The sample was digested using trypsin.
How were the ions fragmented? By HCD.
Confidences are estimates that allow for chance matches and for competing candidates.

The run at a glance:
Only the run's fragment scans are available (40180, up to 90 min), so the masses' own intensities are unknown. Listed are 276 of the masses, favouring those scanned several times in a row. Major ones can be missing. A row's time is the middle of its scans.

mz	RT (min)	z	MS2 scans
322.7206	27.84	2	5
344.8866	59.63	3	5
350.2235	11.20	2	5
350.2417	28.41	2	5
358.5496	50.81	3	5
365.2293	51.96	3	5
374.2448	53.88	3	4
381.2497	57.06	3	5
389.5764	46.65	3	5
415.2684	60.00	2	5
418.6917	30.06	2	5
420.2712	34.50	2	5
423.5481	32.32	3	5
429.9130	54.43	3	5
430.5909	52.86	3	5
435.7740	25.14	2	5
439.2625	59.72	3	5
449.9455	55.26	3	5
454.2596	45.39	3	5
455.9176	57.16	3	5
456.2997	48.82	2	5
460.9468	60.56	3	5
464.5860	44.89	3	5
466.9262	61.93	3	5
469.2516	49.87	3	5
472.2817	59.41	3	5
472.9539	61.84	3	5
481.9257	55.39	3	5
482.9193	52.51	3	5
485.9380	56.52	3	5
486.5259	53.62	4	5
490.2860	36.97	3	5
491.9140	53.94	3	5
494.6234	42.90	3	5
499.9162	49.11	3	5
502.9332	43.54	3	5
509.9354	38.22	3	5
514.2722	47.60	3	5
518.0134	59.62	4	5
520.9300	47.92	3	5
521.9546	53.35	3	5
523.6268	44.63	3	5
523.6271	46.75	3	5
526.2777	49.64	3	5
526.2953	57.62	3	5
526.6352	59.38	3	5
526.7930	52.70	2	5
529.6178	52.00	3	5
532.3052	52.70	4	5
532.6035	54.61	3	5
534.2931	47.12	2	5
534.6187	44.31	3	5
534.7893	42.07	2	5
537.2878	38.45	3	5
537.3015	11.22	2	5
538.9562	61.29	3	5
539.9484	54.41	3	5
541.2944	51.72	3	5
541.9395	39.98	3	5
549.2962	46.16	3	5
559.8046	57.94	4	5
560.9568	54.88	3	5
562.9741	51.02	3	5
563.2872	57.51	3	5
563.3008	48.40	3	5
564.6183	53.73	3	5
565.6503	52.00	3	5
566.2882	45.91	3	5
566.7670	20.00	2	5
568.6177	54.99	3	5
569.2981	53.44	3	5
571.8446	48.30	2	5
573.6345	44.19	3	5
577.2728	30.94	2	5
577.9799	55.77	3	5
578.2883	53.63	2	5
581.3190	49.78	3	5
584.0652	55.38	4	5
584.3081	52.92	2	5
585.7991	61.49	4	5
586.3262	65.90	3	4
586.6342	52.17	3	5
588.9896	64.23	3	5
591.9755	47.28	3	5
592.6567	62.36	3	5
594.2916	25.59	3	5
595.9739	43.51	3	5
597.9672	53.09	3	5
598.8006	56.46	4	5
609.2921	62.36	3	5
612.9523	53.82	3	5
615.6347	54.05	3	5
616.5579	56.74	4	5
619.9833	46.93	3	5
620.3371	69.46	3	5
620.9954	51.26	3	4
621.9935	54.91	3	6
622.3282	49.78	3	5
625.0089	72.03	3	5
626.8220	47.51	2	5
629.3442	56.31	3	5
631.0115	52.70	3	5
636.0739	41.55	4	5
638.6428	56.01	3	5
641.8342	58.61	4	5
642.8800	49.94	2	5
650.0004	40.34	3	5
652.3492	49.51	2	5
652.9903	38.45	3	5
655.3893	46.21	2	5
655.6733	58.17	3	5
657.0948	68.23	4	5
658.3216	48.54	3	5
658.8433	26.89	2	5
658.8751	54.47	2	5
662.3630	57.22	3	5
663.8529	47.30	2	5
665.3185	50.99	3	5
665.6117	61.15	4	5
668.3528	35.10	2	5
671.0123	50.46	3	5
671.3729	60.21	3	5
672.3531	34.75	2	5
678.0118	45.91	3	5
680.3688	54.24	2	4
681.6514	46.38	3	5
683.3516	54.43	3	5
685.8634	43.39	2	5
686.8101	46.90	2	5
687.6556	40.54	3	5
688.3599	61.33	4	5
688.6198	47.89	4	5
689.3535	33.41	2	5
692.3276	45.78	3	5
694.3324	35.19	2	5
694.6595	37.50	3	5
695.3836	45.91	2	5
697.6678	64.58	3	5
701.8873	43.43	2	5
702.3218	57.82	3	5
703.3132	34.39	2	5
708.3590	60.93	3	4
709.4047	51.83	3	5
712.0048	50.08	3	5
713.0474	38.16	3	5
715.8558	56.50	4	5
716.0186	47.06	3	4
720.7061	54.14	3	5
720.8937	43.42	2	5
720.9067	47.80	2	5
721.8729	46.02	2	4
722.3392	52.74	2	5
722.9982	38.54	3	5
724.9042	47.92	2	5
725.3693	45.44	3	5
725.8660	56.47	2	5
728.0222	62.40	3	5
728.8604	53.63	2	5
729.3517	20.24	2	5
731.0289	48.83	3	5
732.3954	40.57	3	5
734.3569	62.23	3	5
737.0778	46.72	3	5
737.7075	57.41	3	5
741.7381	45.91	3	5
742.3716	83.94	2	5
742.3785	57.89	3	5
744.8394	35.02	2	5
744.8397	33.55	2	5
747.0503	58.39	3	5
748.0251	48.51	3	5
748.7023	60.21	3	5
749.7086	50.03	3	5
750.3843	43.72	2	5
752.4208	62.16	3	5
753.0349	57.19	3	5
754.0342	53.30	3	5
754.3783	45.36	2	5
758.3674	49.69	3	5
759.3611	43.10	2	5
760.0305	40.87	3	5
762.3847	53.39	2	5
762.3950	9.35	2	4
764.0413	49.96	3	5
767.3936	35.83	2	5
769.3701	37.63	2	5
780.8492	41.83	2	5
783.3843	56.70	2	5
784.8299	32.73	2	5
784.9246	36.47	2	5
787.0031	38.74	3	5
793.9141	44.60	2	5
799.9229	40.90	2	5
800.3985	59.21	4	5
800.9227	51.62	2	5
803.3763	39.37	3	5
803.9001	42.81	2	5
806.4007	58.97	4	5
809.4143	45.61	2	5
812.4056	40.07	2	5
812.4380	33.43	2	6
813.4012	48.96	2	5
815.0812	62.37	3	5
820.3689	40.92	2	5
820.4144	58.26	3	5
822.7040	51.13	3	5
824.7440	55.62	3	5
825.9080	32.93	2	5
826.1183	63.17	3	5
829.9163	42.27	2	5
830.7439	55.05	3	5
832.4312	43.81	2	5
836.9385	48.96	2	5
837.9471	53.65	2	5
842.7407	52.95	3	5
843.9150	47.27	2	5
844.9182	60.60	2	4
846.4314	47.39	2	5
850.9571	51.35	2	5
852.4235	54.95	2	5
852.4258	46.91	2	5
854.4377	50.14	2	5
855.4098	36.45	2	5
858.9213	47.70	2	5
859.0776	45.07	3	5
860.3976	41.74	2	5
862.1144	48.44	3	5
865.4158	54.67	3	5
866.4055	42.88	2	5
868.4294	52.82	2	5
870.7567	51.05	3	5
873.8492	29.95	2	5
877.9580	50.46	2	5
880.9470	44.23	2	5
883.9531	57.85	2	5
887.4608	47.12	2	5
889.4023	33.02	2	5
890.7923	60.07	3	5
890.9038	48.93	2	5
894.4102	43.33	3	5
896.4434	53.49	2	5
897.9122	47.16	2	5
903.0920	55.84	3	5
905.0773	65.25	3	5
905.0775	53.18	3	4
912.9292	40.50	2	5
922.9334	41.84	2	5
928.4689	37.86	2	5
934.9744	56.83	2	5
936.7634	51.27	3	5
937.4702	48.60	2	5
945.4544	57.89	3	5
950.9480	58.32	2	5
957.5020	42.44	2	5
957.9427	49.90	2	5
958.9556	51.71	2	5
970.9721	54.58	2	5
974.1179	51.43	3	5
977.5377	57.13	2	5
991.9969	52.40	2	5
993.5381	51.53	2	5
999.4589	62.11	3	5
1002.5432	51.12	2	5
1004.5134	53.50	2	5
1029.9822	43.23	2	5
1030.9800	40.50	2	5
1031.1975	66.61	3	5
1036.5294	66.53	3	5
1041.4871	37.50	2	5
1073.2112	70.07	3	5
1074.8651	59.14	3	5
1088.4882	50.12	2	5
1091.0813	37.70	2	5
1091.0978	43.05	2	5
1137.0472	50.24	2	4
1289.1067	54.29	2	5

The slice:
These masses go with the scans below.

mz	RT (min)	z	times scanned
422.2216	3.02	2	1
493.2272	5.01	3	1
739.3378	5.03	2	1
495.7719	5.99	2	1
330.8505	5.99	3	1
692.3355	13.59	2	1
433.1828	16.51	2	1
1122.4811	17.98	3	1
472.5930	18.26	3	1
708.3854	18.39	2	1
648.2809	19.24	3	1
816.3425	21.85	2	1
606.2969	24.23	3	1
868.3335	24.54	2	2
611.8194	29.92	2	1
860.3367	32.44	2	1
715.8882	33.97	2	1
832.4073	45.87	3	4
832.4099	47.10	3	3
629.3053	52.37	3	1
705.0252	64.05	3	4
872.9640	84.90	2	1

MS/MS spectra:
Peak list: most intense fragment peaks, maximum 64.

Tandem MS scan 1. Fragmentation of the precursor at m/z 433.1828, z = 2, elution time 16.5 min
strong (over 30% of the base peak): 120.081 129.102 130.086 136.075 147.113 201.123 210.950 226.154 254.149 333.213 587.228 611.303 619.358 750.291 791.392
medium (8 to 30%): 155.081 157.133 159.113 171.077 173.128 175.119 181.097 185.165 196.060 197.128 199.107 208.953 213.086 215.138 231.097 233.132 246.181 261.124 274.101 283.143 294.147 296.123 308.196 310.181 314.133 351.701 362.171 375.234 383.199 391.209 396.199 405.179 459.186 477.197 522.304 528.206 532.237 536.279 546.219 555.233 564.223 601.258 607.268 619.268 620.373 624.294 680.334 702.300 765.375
Peak assignments: 136.075 is Y immonium, 213.086 is y2-H2O, 231.097 is y2, 233.132 is a2, 261.124 is b2, 274.101 is DSA internal, 296.123 is PTD-H2O internal, 314.133 is PTD internal, 362.171 is b3, 459.186 is b4-H2O, 477.197 is b4, 546.219 is b5-H2O, 564.223 is b5, 587.228 is y6-H2O, 702.300 is y7, 750.291 is b7
Proposed sequence: YPTDSADP (secure, 99%)

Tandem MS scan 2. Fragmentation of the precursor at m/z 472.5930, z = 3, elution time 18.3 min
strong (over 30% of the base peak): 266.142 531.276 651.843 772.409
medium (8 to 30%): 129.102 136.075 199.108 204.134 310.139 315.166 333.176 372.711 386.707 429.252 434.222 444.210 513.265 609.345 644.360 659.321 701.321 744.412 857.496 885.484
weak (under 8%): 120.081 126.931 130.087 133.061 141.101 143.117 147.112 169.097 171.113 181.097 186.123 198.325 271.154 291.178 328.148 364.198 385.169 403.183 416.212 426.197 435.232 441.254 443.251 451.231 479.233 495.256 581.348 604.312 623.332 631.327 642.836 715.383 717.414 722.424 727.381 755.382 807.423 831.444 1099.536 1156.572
Peak assignments: 129.102 is y1-H2O, 130.087 is y1-NH3, 136.075 is Y immonium, 141.101 is PA-CO internal, 143.117 is a2, 147.112 is y1, 169.097 is PA internal, 171.113 is b2, 181.097 is PT-H2O internal, 186.123 is y2-H2O, 199.108 is PT internal, 204.134 is y2, 266.142 is y5++, 310.139 is PTE-H2O internal, 315.166 is y3-H2O, 328.148 is PTE internal, 333.176 is y3, 385.169 is PTEG internal, 386.707 is b7++, 416.212 is y4-H2O, 434.222 is y4, 441.254 is b4, 443.251 is b8++, 513.265 is y5-H2O, 531.276 is y5, 581.348 is a6, 609.345 is b6, 623.332 is y11++, 642.836 is y12-H2O++, 644.360 is y6, 651.843 is y12++, 744.412 is a7, 755.382 is b7-NH3, 772.409 is b7, 807.423 is y7, 857.496 is a8, 885.484 is b8
Proposed sequence: LGNRPAYLPTEGK (secure, 99%)

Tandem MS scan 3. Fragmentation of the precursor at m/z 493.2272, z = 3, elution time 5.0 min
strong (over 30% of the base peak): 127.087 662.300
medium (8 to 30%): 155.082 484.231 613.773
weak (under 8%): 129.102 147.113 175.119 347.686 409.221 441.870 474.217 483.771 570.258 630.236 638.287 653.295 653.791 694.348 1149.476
Peak assignments: 127.087 is a2, 155.082 is b2, 175.119 is y1, 347.686 is y5++, 409.221 is y3, 441.870 is y12+++, 474.217 is y13+++, 484.231 is y8++, 570.258 is y10++, 613.773 is y11++, 653.295 is y12-H2O++, 653.791 is y12-NH3++, 662.300 is y12++
Proposed sequence: GPPSGDSADREAYR (secure, 99%)

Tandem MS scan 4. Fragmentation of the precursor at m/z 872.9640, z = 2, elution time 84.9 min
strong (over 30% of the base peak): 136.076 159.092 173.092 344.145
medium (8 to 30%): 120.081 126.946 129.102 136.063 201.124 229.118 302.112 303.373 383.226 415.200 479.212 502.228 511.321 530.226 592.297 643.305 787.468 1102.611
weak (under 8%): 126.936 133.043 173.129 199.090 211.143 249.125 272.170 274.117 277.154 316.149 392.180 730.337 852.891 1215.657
Peak assignments: 136.076 is Y immonium, 159.092 is W immonium, 173.092 is y2, 201.124 is a2, 211.143 is PL internal, 229.118 is b2, 274.117 is DW-CO internal, 277.154 is IY internal, 302.112 is DW internal, 316.149 is a3, 344.145 is b3, 383.226 is y4, 392.180 is DIY internal, 479.212 is SDIY internal, 502.228 is a4, 511.321 is y5, 530.226 is b4, 643.305 is b5, 730.337 is b6, 787.468 is y7, 1102.611 is y10
Proposed sequence: DIDWLSDIYLKPLPG (secure, 99%)

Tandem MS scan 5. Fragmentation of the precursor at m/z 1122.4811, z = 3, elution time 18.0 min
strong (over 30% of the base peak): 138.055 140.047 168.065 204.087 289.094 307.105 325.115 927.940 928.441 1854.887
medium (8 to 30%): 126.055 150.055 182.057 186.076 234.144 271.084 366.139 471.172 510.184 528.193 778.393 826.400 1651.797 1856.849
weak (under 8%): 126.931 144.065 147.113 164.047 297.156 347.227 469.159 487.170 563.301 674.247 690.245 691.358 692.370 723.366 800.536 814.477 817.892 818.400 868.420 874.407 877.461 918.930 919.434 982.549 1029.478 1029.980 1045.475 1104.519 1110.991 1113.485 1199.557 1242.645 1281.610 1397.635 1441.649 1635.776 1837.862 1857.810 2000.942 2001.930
Peak assignments: 138.055 is HexNAc fragment, 144.065 is HexNAc fragment, 147.113 is y1, 168.065 is HexNAc-2H2O, 186.076 is HexNAc-H2O, 204.087 is HexNAc, 234.144 is y2, 347.227 is y3, 366.139 is HexHexNAc, 528.193 is Hex2HexNAc, 563.301 is y5, 691.358 is y6, 778.393 is y7, 826.400 is Y0++, 874.407 is b9, 877.461 is y8, 927.940 is Y1++, 928.441 is Y1++ M+1, 1029.478 is Y2++, 1029.980 is Y2++ M+1, 1651.797 is Y0, 1854.887 is Y1, 2000.942 is Y1+Fuc, 2001.930 is Y1+Fuc M+1
Proposed sequence: VGVSAC(+57.02)SNVSQSEISK carrying about 1712 Da of N-glycan of unsettled composition, taking the precursor as the M+2 isotope peak (probable, 90%)

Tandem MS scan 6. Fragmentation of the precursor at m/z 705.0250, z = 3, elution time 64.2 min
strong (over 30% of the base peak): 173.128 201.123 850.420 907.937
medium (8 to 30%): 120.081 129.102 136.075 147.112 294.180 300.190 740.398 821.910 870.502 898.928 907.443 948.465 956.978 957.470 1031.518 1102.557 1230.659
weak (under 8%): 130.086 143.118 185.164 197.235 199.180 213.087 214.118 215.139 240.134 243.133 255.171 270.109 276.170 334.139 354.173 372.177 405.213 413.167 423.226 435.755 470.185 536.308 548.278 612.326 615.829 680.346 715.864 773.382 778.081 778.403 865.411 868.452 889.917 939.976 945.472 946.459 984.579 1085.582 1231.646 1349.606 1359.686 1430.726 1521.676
Peak assignments: 120.081 is F immonium, 129.102 is y1-H2O, 130.086 is y1-NH3, 136.075 is Y immonium, 147.112 is y1, 173.128 is a2, 201.123 is b2, 213.087 is PD internal, 214.118 is VN internal, 215.139 is LE-CO internal, 243.133 is LE internal, 270.109 is GPD internal, 276.170 is y2-H2O, 294.180 is y2, 300.190 is b3, 405.213 is y3-H2O, 413.167 is PDAE internal, 423.226 is y3, 536.308 is y4, 615.829 is y10++, 680.346 is y11++, 715.864 is y12++, 740.398 is y6, 773.382 is y13++, 821.910 is y14++, 850.420 is y15++, 865.411 is b9-H2O, 868.452 is y7, 898.928 is y16-NH3++, 907.443 is y16++, 907.937 is y16++ M+1, 948.465 is y17-NH3++, 956.978 is y17++, 1031.518 is y8, 1102.557 is y9, 1230.659 is y10, 1359.686 is y11, 1430.726 is y12
Proposed sequence: SLVNGPDAEKAYQGFLEFK (secure, 99%)

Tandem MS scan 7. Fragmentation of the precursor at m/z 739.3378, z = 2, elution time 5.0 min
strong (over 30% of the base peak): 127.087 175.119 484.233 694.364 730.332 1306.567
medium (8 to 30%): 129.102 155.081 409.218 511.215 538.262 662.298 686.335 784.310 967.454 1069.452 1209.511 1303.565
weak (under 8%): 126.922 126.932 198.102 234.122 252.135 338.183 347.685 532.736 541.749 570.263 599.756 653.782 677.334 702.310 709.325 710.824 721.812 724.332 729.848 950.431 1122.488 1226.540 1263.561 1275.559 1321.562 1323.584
Same neutral mass as scan 3, at another charge and at about the same time. Shared peaks include that scan's b2, y1, y3, y8++, y10++ and y12++.
Peak assignments: 127.087 is a2, 155.081 is b2, 175.119 is y1, 234.122 is b3-H2O, 252.135 is b3, 338.183 is y2, 409.218 is y3, 484.233 is y8++, 511.215 is b6, 532.736 is y9-H2O++, 538.262 is y4, 541.749 is y9++, 570.263 is y10++, 653.782 is y12-NH3++, 662.298 is y12++, 677.334 is y5-NH3, 694.364 is y5, 702.310 is y13-NH3++, 710.824 is y13++, 730.332 is precursor-H2O++, 784.310 is b9, 950.431 is y8-NH3, 967.454 is y8, 1069.452 is b11, 1122.488 is b12-H2O, 1209.511 is y11-NH3, 1226.540 is y11, 1275.559 is a13, 1303.565 is b13, 1306.567 is y12-NH3, 1323.584 is y12
Proposed sequence: GPPSGDSADREAYR (secure, 99%)

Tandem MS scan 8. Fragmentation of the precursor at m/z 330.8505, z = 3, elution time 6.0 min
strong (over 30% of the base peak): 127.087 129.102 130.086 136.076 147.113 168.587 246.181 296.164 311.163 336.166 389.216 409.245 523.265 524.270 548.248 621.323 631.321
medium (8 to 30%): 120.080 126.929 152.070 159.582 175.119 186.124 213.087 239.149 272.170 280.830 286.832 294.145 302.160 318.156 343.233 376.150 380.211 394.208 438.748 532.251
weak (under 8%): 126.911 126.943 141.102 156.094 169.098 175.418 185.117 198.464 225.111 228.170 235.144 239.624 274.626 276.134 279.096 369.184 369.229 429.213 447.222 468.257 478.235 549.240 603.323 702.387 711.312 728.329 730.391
Peak assignments: 129.102 is y1-H2O, 130.086 is y1-NH3, 136.076 is Y immonium, 147.113 is y1, 186.124 is a2, 213.087 is PD internal, 228.170 is y2-H2O, 246.181 is y2, 279.096 is DY internal, 302.160 is y5-H2O++, 311.163 is y5++, 376.150 is PDY internal, 380.211 is y6-H2O++, 389.216 is y6++, 409.245 is y3, 438.748 is y7++, 468.257 is VRPD internal, 524.270 is y4, 532.251 is RPDY internal, 621.323 is y5, 728.329 is b6-NH3
Proposed sequence: NVRPDYVK (secure, 99%)

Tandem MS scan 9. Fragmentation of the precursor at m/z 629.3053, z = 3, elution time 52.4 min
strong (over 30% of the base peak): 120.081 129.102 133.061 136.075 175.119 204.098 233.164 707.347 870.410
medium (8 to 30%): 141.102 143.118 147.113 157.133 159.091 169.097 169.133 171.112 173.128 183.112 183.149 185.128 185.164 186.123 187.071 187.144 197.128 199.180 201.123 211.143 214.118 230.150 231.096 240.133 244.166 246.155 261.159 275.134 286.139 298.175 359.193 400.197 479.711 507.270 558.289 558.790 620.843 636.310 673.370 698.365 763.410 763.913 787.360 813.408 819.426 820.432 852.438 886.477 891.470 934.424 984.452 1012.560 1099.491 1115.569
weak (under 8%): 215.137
Peak assignments: nothing assigned
Proposed sequence: no confident match

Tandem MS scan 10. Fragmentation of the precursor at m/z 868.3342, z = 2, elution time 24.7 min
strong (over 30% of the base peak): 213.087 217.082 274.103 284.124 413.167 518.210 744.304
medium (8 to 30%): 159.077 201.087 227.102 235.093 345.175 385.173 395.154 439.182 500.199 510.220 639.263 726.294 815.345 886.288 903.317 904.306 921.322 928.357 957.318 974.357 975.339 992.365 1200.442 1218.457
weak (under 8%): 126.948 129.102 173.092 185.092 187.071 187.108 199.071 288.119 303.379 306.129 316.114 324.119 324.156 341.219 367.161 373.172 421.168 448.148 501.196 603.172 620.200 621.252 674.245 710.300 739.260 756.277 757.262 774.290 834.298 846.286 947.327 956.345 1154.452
Peak assignments: 159.077 is b2, 173.092 is AE-CO internal, 185.092 is PD-CO internal, 187.071 is AD internal, 201.087 is AE internal, 213.087 is PD internal, 217.082 is y2-H2O, 227.102 is PE internal, 235.093 is y2, 274.103 is b3, 284.124 is PDA internal, 288.119 is y3-H2O, 306.129 is y3, 316.114 is DAE internal, 324.156 is PEP internal, 345.175 is a4, 373.172 is b4, 413.167 is EPDA internal, 439.182 is PEPD internal, 448.148 is NDM(+15.99)A internal, 500.199 is y5-H2O, 510.220 is PEPDA internal, 518.210 is y5, 639.263 is PEPDAE internal, 726.294 is y7-H2O, 744.304 is y7, 756.277 is b8-H2O, 757.262 is b8-NH3, 774.290 is b8, 815.345 is y8, 903.317 is b9-H2O, 904.306 is b9-NH3, 921.322 is b9, 974.357 is b10-H2O, 975.339 is b10-NH3, 992.365 is b10, 1200.442 is b12-H2O, 1218.457 is b12
Proposed sequence: SADVGDNDM(+15.99)APEPDAES (secure, 99%)

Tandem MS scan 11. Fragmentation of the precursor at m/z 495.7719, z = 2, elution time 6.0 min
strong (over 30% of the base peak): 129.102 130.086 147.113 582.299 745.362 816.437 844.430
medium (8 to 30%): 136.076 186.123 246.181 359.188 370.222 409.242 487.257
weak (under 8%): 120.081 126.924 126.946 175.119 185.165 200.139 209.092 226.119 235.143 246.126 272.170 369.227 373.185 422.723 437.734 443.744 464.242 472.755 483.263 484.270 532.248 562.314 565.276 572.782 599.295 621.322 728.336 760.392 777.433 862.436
The same neutral mass as scan 8, at another charge and at about the same time. The peaks in common include that scan's y1, y2, y3 and y5.
Peak assignments: 129.102 is y1-H2O, 130.086 is y1-NH3, 136.076 is Y immonium, 147.113 is y1, 186.123 is a2, 246.181 is y2, 370.222 is b3, 373.185 is b6++, 409.242 is y3, 422.723 is b7++, 487.257 is precursor-NH3++, 532.248 is RPDY internal, 565.276 is b5-NH3, 582.299 is b5, 621.322 is y5, 728.336 is b6-NH3, 745.362 is b6, 760.392 is y6-NH3, 777.433 is y6, 816.437 is a7, 844.430 is b7
Proposed sequence: NVRPDYVK (secure, 98%)

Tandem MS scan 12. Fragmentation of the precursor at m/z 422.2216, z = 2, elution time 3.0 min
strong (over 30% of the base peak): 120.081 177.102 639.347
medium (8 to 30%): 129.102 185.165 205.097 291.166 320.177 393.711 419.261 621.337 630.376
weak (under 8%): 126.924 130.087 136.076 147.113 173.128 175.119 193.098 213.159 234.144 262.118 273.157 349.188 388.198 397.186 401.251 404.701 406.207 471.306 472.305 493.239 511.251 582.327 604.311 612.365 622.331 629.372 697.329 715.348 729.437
Peak assignments: 120.081 is F immonium, 129.102 is y1-H2O, 130.087 is y1-NH3, 136.076 is Y immonium, 147.113 is y1, 177.102 is a2, 205.097 is b2, 234.144 is y2, 262.118 is b3, 273.157 is y3-H2O, 291.166 is y3, 320.177 is y6++, 349.188 is GYK internal, 393.711 is y7++, 401.251 is y4-H2O, 406.207 is GYKG internal, 419.261 is y4, 582.327 is y5, 621.337 is y6-H2O, 639.347 is y6, 697.329 is b7
Proposed sequence: GFGYKGSK (secure, 99%)

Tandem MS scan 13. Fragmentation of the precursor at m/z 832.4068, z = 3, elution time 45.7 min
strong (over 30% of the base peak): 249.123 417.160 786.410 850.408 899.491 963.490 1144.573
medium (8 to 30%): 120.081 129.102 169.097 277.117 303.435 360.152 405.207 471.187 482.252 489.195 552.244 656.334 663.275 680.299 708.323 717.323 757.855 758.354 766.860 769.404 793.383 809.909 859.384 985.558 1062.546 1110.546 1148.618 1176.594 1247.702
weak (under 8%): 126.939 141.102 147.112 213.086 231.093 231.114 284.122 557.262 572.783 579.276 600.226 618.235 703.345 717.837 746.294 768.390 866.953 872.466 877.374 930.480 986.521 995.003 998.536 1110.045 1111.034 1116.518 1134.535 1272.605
Peak assignments: 120.081 is F immonium, 129.102 is y1-H2O, 147.112 is y1, 249.123 is a2, 277.117 is b2, 360.152 is b3-H2O, 405.207 is y4, 482.252 is y9++, 489.195 is b4-H2O, 552.244 is y5, 618.235 is b5-H2O, 663.275 is y6-NH3, 680.299 is y6, 708.323 is b12-H2O++, 717.323 is b12++, 746.294 is b6-H2O, 757.855 is b13-H2O++, 758.354 is b13-NH3++, 766.860 is b13++, 786.410 is y8-CH4SO, 793.383 is y7, 809.909 is y15++, 850.408 is y8, 859.384 is b7-H2O, 899.491 is y9-CH4SO, 930.480 is y17++, 963.490 is y9, 995.003 is y18++, 1062.546 is y10, 1110.045 is y20++, 1110.546 is y20++ M+1, 1116.518 is b9-H2O, 1134.535 is b9, 1176.594 is y11
Proposed sequence: EFTEEQLKEGQNVIGLQM(+15.99)GSNK (secure, 99%)

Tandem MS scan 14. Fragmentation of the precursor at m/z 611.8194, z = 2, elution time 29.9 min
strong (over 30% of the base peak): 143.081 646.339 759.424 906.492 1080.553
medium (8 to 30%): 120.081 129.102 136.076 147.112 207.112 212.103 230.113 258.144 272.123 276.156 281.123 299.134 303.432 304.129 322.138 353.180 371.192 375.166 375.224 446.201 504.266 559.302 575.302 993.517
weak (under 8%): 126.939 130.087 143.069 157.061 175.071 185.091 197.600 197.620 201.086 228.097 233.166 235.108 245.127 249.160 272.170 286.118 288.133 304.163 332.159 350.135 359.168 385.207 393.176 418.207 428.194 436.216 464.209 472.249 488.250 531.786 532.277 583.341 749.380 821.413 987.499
Peak assignments: 120.081 is F immonium, 129.102 is y1-H2O, 130.087 is y1-NH3, 143.081 is b2, 147.112 is y1, 157.061 is SS-H2O internal, 175.071 is SS internal, 201.086 is AE internal, 207.112 is SF-CO internal, 212.103 is b3-H2O, 230.113 is b3, 235.108 is SF internal, 258.144 is y2-H2O, 272.123 is AAE internal, 276.156 is y2, 299.134 is b4-H2O, 304.129 is SSF-H2O internal, 322.138 is SSF internal, 371.192 is AAEV internal, 375.224 is y3, 385.207 is IAAE internal, 393.176 is ASSF internal, 436.216 is a5, 446.201 is b5-H2O, 464.209 is b5, 504.266 is y4, 575.302 is y5, 646.339 is y6, 759.424 is y7, 906.492 is y8, 993.517 is y9, 1080.553 is y10
Proposed sequence: AASSFIAAEVEK (secure, 99%)

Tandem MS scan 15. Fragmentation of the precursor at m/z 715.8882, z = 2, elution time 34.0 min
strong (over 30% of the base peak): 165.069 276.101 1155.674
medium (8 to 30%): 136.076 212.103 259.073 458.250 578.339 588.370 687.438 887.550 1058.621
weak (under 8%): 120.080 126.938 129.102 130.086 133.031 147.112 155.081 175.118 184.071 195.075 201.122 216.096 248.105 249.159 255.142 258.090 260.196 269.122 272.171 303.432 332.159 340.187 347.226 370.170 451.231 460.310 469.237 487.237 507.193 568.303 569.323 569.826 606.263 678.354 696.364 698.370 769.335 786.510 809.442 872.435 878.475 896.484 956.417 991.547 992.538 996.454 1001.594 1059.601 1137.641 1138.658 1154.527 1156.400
Peak assignments: 129.102 is y1-H2O, 130.086 is y1-NH3, 147.112 is y1, 155.081 is PG internal, 201.122 is TV internal, 212.103 is b2-CH4SO, 216.096 is NT internal, 248.105 is a2, 258.090 is b2-H2O, 259.073 is b2-NH3, 260.196 is y2, 269.122 is PGN internal, 276.101 is b2, 347.226 is y3, 370.170 is PGNT internal, 460.310 is y4, 469.237 is PGNTV internal, 568.303 is PGNTVV internal, 569.826 is y11-NH3++, 578.339 is y11++, 588.370 is y5, 687.438 is y6, 786.510 is y7, 887.550 is y8, 1001.594 is y9, 1058.621 is y10, 1137.641 is y11-H2O, 1138.658 is y11-NH3, 1155.674 is y11
Proposed sequence: M(+15.99)QPGNTVVQLSLK (secure, 99%)

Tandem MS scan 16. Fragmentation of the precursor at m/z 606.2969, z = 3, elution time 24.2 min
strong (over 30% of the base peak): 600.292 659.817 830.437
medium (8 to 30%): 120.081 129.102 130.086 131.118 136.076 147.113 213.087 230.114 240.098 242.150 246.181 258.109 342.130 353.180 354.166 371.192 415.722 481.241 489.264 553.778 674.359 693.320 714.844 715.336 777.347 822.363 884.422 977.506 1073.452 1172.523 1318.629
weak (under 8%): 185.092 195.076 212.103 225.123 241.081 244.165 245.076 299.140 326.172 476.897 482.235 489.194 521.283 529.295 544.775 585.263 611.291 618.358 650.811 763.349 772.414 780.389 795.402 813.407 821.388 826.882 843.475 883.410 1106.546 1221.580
Peak assignments: 120.081 is F immonium, 129.102 is y1-H2O, 130.086 is y1-NH3, 147.113 is y1, 185.092 is PD-CO internal, 213.087 is PD internal, 230.114 is a2, 240.098 is b2-H2O, 241.081 is b2-NH3, 242.150 is LQ internal, 245.076 is DE internal, 246.181 is y2, 258.109 is b2, 342.130 is PDE internal, 353.180 is b3-H2O, 354.166 is b3-NH3, 371.192 is b3, 415.722 is y7++, 481.241 is b4-H2O, 544.775 is y9-H2O++, 553.778 is y9++, 585.263 is PDRSE internal, 600.292 is precursor-H2O+++, 611.291 is y10++, 618.358 is y5, 650.811 is y11-H2O++, 659.817 is y11++, 693.320 is b6-H2O, 714.844 is y12-H2O++, 715.336 is y12-NH3++, 777.347 is b13-H2O++, 780.389 is y13++, 813.407 is y7-NH3, 822.363 is b7-H2O, 826.882 is b14-H2O++, 830.437 is y7, 977.506 is y8, 1106.546 is y9, 1221.580 is y10, 1318.629 is y11
Proposed sequence: QELQPDEFPDRSEVK (secure, 99%)

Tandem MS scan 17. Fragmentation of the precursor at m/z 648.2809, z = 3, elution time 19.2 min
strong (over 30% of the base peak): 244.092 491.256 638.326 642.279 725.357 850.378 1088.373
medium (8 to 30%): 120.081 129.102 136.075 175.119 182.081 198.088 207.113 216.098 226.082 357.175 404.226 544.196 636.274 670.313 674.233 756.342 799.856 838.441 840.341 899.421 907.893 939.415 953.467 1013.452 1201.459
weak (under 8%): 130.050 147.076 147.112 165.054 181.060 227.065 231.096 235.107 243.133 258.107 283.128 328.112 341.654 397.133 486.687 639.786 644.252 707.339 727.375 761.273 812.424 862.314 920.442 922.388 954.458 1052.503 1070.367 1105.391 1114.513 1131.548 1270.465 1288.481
Peak assignments: 120.081 is F immonium, 175.119 is y1, 207.113 is SF-CO internal, 216.098 is a2, 226.082 is b2-H2O, 227.065 is b2-NH3, 235.107 is SF internal, 244.092 is b2, 328.112 is b3-NH3, 404.226 is y3, 486.687 is b9-H2O++, 491.256 is y4, 544.196 is b10-H2O++, 638.326 is y5, 642.279 is precursor-H2O+++, 644.252 is b12-H2O++, 670.313 is y11++, 707.339 is y6-H2O, 725.357 is y6, 756.342 is y13++, 799.856 is y14++, 838.441 is y7, 850.378 is y15++, 907.893 is y16++, 953.467 is y8, 1088.373 is b10-NH3, 1201.459 is b11-NH3, 1288.481 is b12-NH3
Proposed sequence: QDTSGDRDDDISFSTQR (probable, 90%)

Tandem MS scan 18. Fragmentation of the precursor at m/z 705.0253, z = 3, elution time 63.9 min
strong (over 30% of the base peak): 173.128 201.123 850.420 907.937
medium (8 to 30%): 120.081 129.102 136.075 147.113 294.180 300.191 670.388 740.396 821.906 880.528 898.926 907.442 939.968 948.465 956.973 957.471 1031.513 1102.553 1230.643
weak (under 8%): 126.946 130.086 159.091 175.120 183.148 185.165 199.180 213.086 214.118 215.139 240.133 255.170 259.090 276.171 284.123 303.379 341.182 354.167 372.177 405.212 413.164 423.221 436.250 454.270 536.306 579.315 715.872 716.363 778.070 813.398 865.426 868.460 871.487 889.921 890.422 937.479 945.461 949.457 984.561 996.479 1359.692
The same precursor as scan 6 and at about the same time. Shared peaks include that scan's y9, y10, y11, y12++, y14++, y15++, y16++ and y17++.
Peak assignments: 120.081 is F immonium, 129.102 is y1-H2O, 130.086 is y1-NH3, 136.075 is Y immonium, 147.113 is y1, 173.128 is a2, 201.123 is b2, 213.086 is PD internal, 214.118 is VN internal, 276.171 is y2-H2O, 284.123 is PDA internal, 294.180 is y2, 300.191 is b3, 405.212 is y3-H2O, 413.164 is PDAE internal, 423.221 is y3, 536.306 is y4, 715.872 is y12++, 740.396 is y6, 813.398 is y14-NH3++, 821.906 is y14++, 850.420 is y15++, 868.460 is y7, 898.926 is y16-NH3++, 907.442 is y16++, 907.937 is y16++ M+1, 948.465 is y17-NH3++, 956.973 is y17++, 957.471 is y17++ M+1, 1031.513 is y8, 1102.553 is y9, 1230.643 is y10, 1359.692 is y11
Proposed sequence: SLVNGPDAEKAYQGFLEFK (secure, 99%)

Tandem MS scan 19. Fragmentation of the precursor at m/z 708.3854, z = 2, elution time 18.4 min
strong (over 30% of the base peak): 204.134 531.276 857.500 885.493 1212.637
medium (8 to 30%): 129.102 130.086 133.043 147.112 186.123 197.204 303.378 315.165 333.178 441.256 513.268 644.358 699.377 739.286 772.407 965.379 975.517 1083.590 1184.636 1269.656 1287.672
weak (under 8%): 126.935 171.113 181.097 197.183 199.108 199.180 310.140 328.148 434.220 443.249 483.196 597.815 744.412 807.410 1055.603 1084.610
The same neutral mass as scan 2, in a different charge state and at about the same time. Recurring here: that scan's b8, b8++, y1, y2, y3, y4, y5 and y6.
Peak assignments: 129.102 is y1-H2O, 130.086 is y1-NH3, 147.112 is y1, 171.113 is b2, 181.097 is PT-H2O internal, 186.123 is y2-H2O, 199.108 is PT internal, 204.134 is y2, 310.140 is PTE-H2O internal, 315.165 is y3-H2O, 328.148 is PTE internal, 333.178 is y3, 434.220 is y4, 441.256 is b4, 443.249 is b8++, 513.268 is y5-H2O, 531.276 is y5, 597.815 is b11-H2O++, 644.358 is y6, 699.377 is precursor-H2O++, 744.412 is a7, 772.407 is b7, 857.500 is a8, 885.493 is b8, 975.517 is y9, 1055.603 is a10, 1083.590 is b10, 1184.636 is a11, 1212.637 is b11, 1269.656 is b12
Proposed sequence: LGNRPAYLPTEGK (secure, 99%)

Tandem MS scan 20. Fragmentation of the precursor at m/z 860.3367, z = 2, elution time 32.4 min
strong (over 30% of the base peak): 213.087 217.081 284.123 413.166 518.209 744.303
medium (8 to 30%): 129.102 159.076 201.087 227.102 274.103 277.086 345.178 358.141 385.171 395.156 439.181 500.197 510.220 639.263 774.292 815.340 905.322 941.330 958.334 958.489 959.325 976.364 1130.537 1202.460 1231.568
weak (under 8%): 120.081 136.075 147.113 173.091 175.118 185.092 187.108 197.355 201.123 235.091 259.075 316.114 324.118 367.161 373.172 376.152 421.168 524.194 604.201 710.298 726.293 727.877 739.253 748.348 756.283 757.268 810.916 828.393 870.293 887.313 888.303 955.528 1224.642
Relative to scan 10, this peptide measures about 16.00 Da lighter. Recurring here: scan 10's b2, b3, b4, b8, y2, y5, y7 and y8. Shifted by that mass: that scan's b9 to 905.322, b10 to 976.364, b12 to 1202.460.
Peak assignments: 159.076 is b2, 173.091 is AE-CO internal, 185.092 is PD-CO internal, 201.087 is AE internal, 213.087 is PD internal, 217.081 is y2-H2O, 227.102 is PE internal, 235.091 is y2, 274.103 is b3, 284.123 is PDA internal, 316.114 is DAE internal, 345.178 is a4, 373.172 is b4, 413.166 is EPDA internal, 439.181 is PEPD internal, 500.197 is y5-H2O, 510.220 is PEPDA internal, 518.209 is y5, 639.263 is PEPDAE internal, 726.293 is y7-H2O, 744.303 is y7, 756.283 is b8-H2O, 757.268 is b8-NH3, 774.292 is b8, 815.340 is y8, 887.313 is b9-H2O, 888.303 is b9-NH3, 905.322 is b9, 976.364 is b10, 1202.460 is b12
Proposed sequence: SADVGDNDMAPEPDAES (secure, 99%)

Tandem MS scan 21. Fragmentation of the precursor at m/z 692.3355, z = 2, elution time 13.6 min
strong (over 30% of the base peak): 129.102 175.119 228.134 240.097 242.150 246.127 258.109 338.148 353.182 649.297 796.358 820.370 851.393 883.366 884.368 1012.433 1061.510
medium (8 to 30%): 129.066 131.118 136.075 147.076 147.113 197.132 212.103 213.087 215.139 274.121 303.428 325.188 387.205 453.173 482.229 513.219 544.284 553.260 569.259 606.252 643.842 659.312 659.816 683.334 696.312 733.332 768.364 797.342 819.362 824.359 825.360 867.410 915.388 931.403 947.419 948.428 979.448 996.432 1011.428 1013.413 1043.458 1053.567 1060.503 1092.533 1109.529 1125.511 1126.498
Peak assignments: 129.102 is y1-H2O, 147.113 is y1, 228.134 is b2, 482.229 is y4, 513.219 is y9-H2O++, 569.259 is y5, 683.334 is precursor-H2O++, 768.364 is y7, 851.393 is y8-CH4SO, 915.388 is y8, 979.448 is y9-CH4SO, 1043.458 is y9, 1092.533 is y10-CH4SO
Proposed sequence: LNLQM(+15.99)AQSSM(+15.99)TK (probable, 90%)

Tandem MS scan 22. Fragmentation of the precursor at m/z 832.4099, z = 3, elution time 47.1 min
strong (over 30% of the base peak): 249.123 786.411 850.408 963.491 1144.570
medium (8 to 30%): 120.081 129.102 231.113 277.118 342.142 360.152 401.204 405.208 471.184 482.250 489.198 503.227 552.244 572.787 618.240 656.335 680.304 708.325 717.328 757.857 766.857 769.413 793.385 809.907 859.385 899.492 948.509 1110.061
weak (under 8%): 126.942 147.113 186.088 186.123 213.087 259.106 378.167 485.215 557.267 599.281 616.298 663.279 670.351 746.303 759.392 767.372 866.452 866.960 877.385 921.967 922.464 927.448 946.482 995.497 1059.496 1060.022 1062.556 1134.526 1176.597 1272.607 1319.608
Same precursor as scan 13. The peaks in common include scan 13's y7, y8, y9, y9++, y10, y11, y15++ and y20++.
Peak assignments: 120.081 is F immonium, 129.102 is y1-H2O, 147.113 is y1, 186.088 is GQ internal, 249.123 is a2, 259.106 is b2-H2O, 277.118 is b2, 360.152 is b3-H2O, 378.167 is b3, 405.208 is y4, 482.250 is y9++, 489.198 is b4-H2O, 552.244 is y5, 618.240 is b5-H2O, 663.279 is y6-NH3, 680.304 is y6, 708.325 is b12-H2O++, 717.328 is b12++, 746.303 is b6-H2O, 757.857 is b13-H2O++, 766.857 is b13++, 786.411 is y8-CH4SO, 793.385 is y7, 809.907 is y15++, 850.408 is y8, 859.385 is b7-H2O, 866.452 is y16++, 866.960 is y16++ M+1, 877.385 is b7, 899.492 is y9-CH4SO, 921.967 is y17-NH3++, 922.464 is y17-NH3++ M+1, 963.491 is y9, 1062.556 is y10, 1110.061 is y20++, 1134.526 is b9, 1176.597 is y11, 1319.608 is b11
Proposed sequence: EFTEEQLKEGQNVIGLQM(+15.99)GSNK (secure, 99%)

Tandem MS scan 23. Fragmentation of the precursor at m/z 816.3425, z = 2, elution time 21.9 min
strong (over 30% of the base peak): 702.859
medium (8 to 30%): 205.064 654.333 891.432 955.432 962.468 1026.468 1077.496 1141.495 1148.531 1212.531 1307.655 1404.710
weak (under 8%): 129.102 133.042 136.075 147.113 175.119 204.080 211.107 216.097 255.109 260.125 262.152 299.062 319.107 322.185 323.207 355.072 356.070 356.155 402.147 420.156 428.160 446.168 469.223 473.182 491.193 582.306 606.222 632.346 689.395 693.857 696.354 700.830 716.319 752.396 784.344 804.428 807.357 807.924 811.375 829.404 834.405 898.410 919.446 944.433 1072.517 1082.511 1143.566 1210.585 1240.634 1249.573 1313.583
Peak assignments: 175.119 is y1, 205.064 is b2, 216.097 is AGS internal, 255.109 is b3-CH4SO, 319.107 is b3, 322.185 is y2, 356.155 is b4-CH4SO, 402.147 is b4-H2O, 420.156 is b4, 469.223 is y3, 473.182 is b5-H2O, 491.193 is b5, 582.306 is y4, 606.222 is b6, 696.354 is y5, 784.344 is precursor-CH4SO++, 811.375 is y6, 891.432 is y8-CH4SO, 898.410 is y7, 955.432 is y8, 962.468 is y9-CH4SO, 1026.468 is y9, 1077.496 is y10-CH4SO, 1141.495 is y10, 1148.531 is y11-CH4SO, 1212.531 is y11, 1313.583 is y12
Proposed sequence: M(+15.99)GNTADAGSDNIM(+15.99)FR (secure, 99%)

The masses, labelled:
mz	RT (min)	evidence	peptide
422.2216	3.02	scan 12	GFGYKGSK
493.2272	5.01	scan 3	GPPSGDSADREAYR
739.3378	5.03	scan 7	GPPSGDSADREAYR
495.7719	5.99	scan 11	NVRPDYVK
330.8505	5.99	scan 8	NVRPDYVK
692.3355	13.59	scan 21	LNLQM(+15.99)AQSSM(+15.99)TK
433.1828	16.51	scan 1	YPTDSADP
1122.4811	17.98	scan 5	VGVSAC(+57.02)SNVSQSEISK carrying about 1712 Da of N-glycan of unsettled composition, taking the precursor as the M+2 isotope peak
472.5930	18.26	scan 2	LGNRPAYLPTEGK
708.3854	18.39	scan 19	LGNRPAYLPTEGK
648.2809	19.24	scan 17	QDTSGDRDDDISFSTQR
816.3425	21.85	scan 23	M(+15.99)GNTADAGSDNIM(+15.99)FR
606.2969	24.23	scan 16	QELQPDEFPDRSEVK
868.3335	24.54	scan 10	SADVGDNDM(+15.99)APEPDAES
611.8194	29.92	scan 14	AASSFIAAEVEK
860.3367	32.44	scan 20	SADVGDNDMAPEPDAES
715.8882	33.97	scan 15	M(+15.99)QPGNTVVQLSLK
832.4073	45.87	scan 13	EFTEEQLKEGQNVIGLQM(+15.99)GSNK
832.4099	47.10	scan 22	EFTEEQLKEGQNVIGLQM(+15.99)GSNK
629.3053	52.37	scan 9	unassigned
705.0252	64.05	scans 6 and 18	SLVNGPDAEKAYQGFLEFK
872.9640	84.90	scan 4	DIDWLSDIYLKPLPG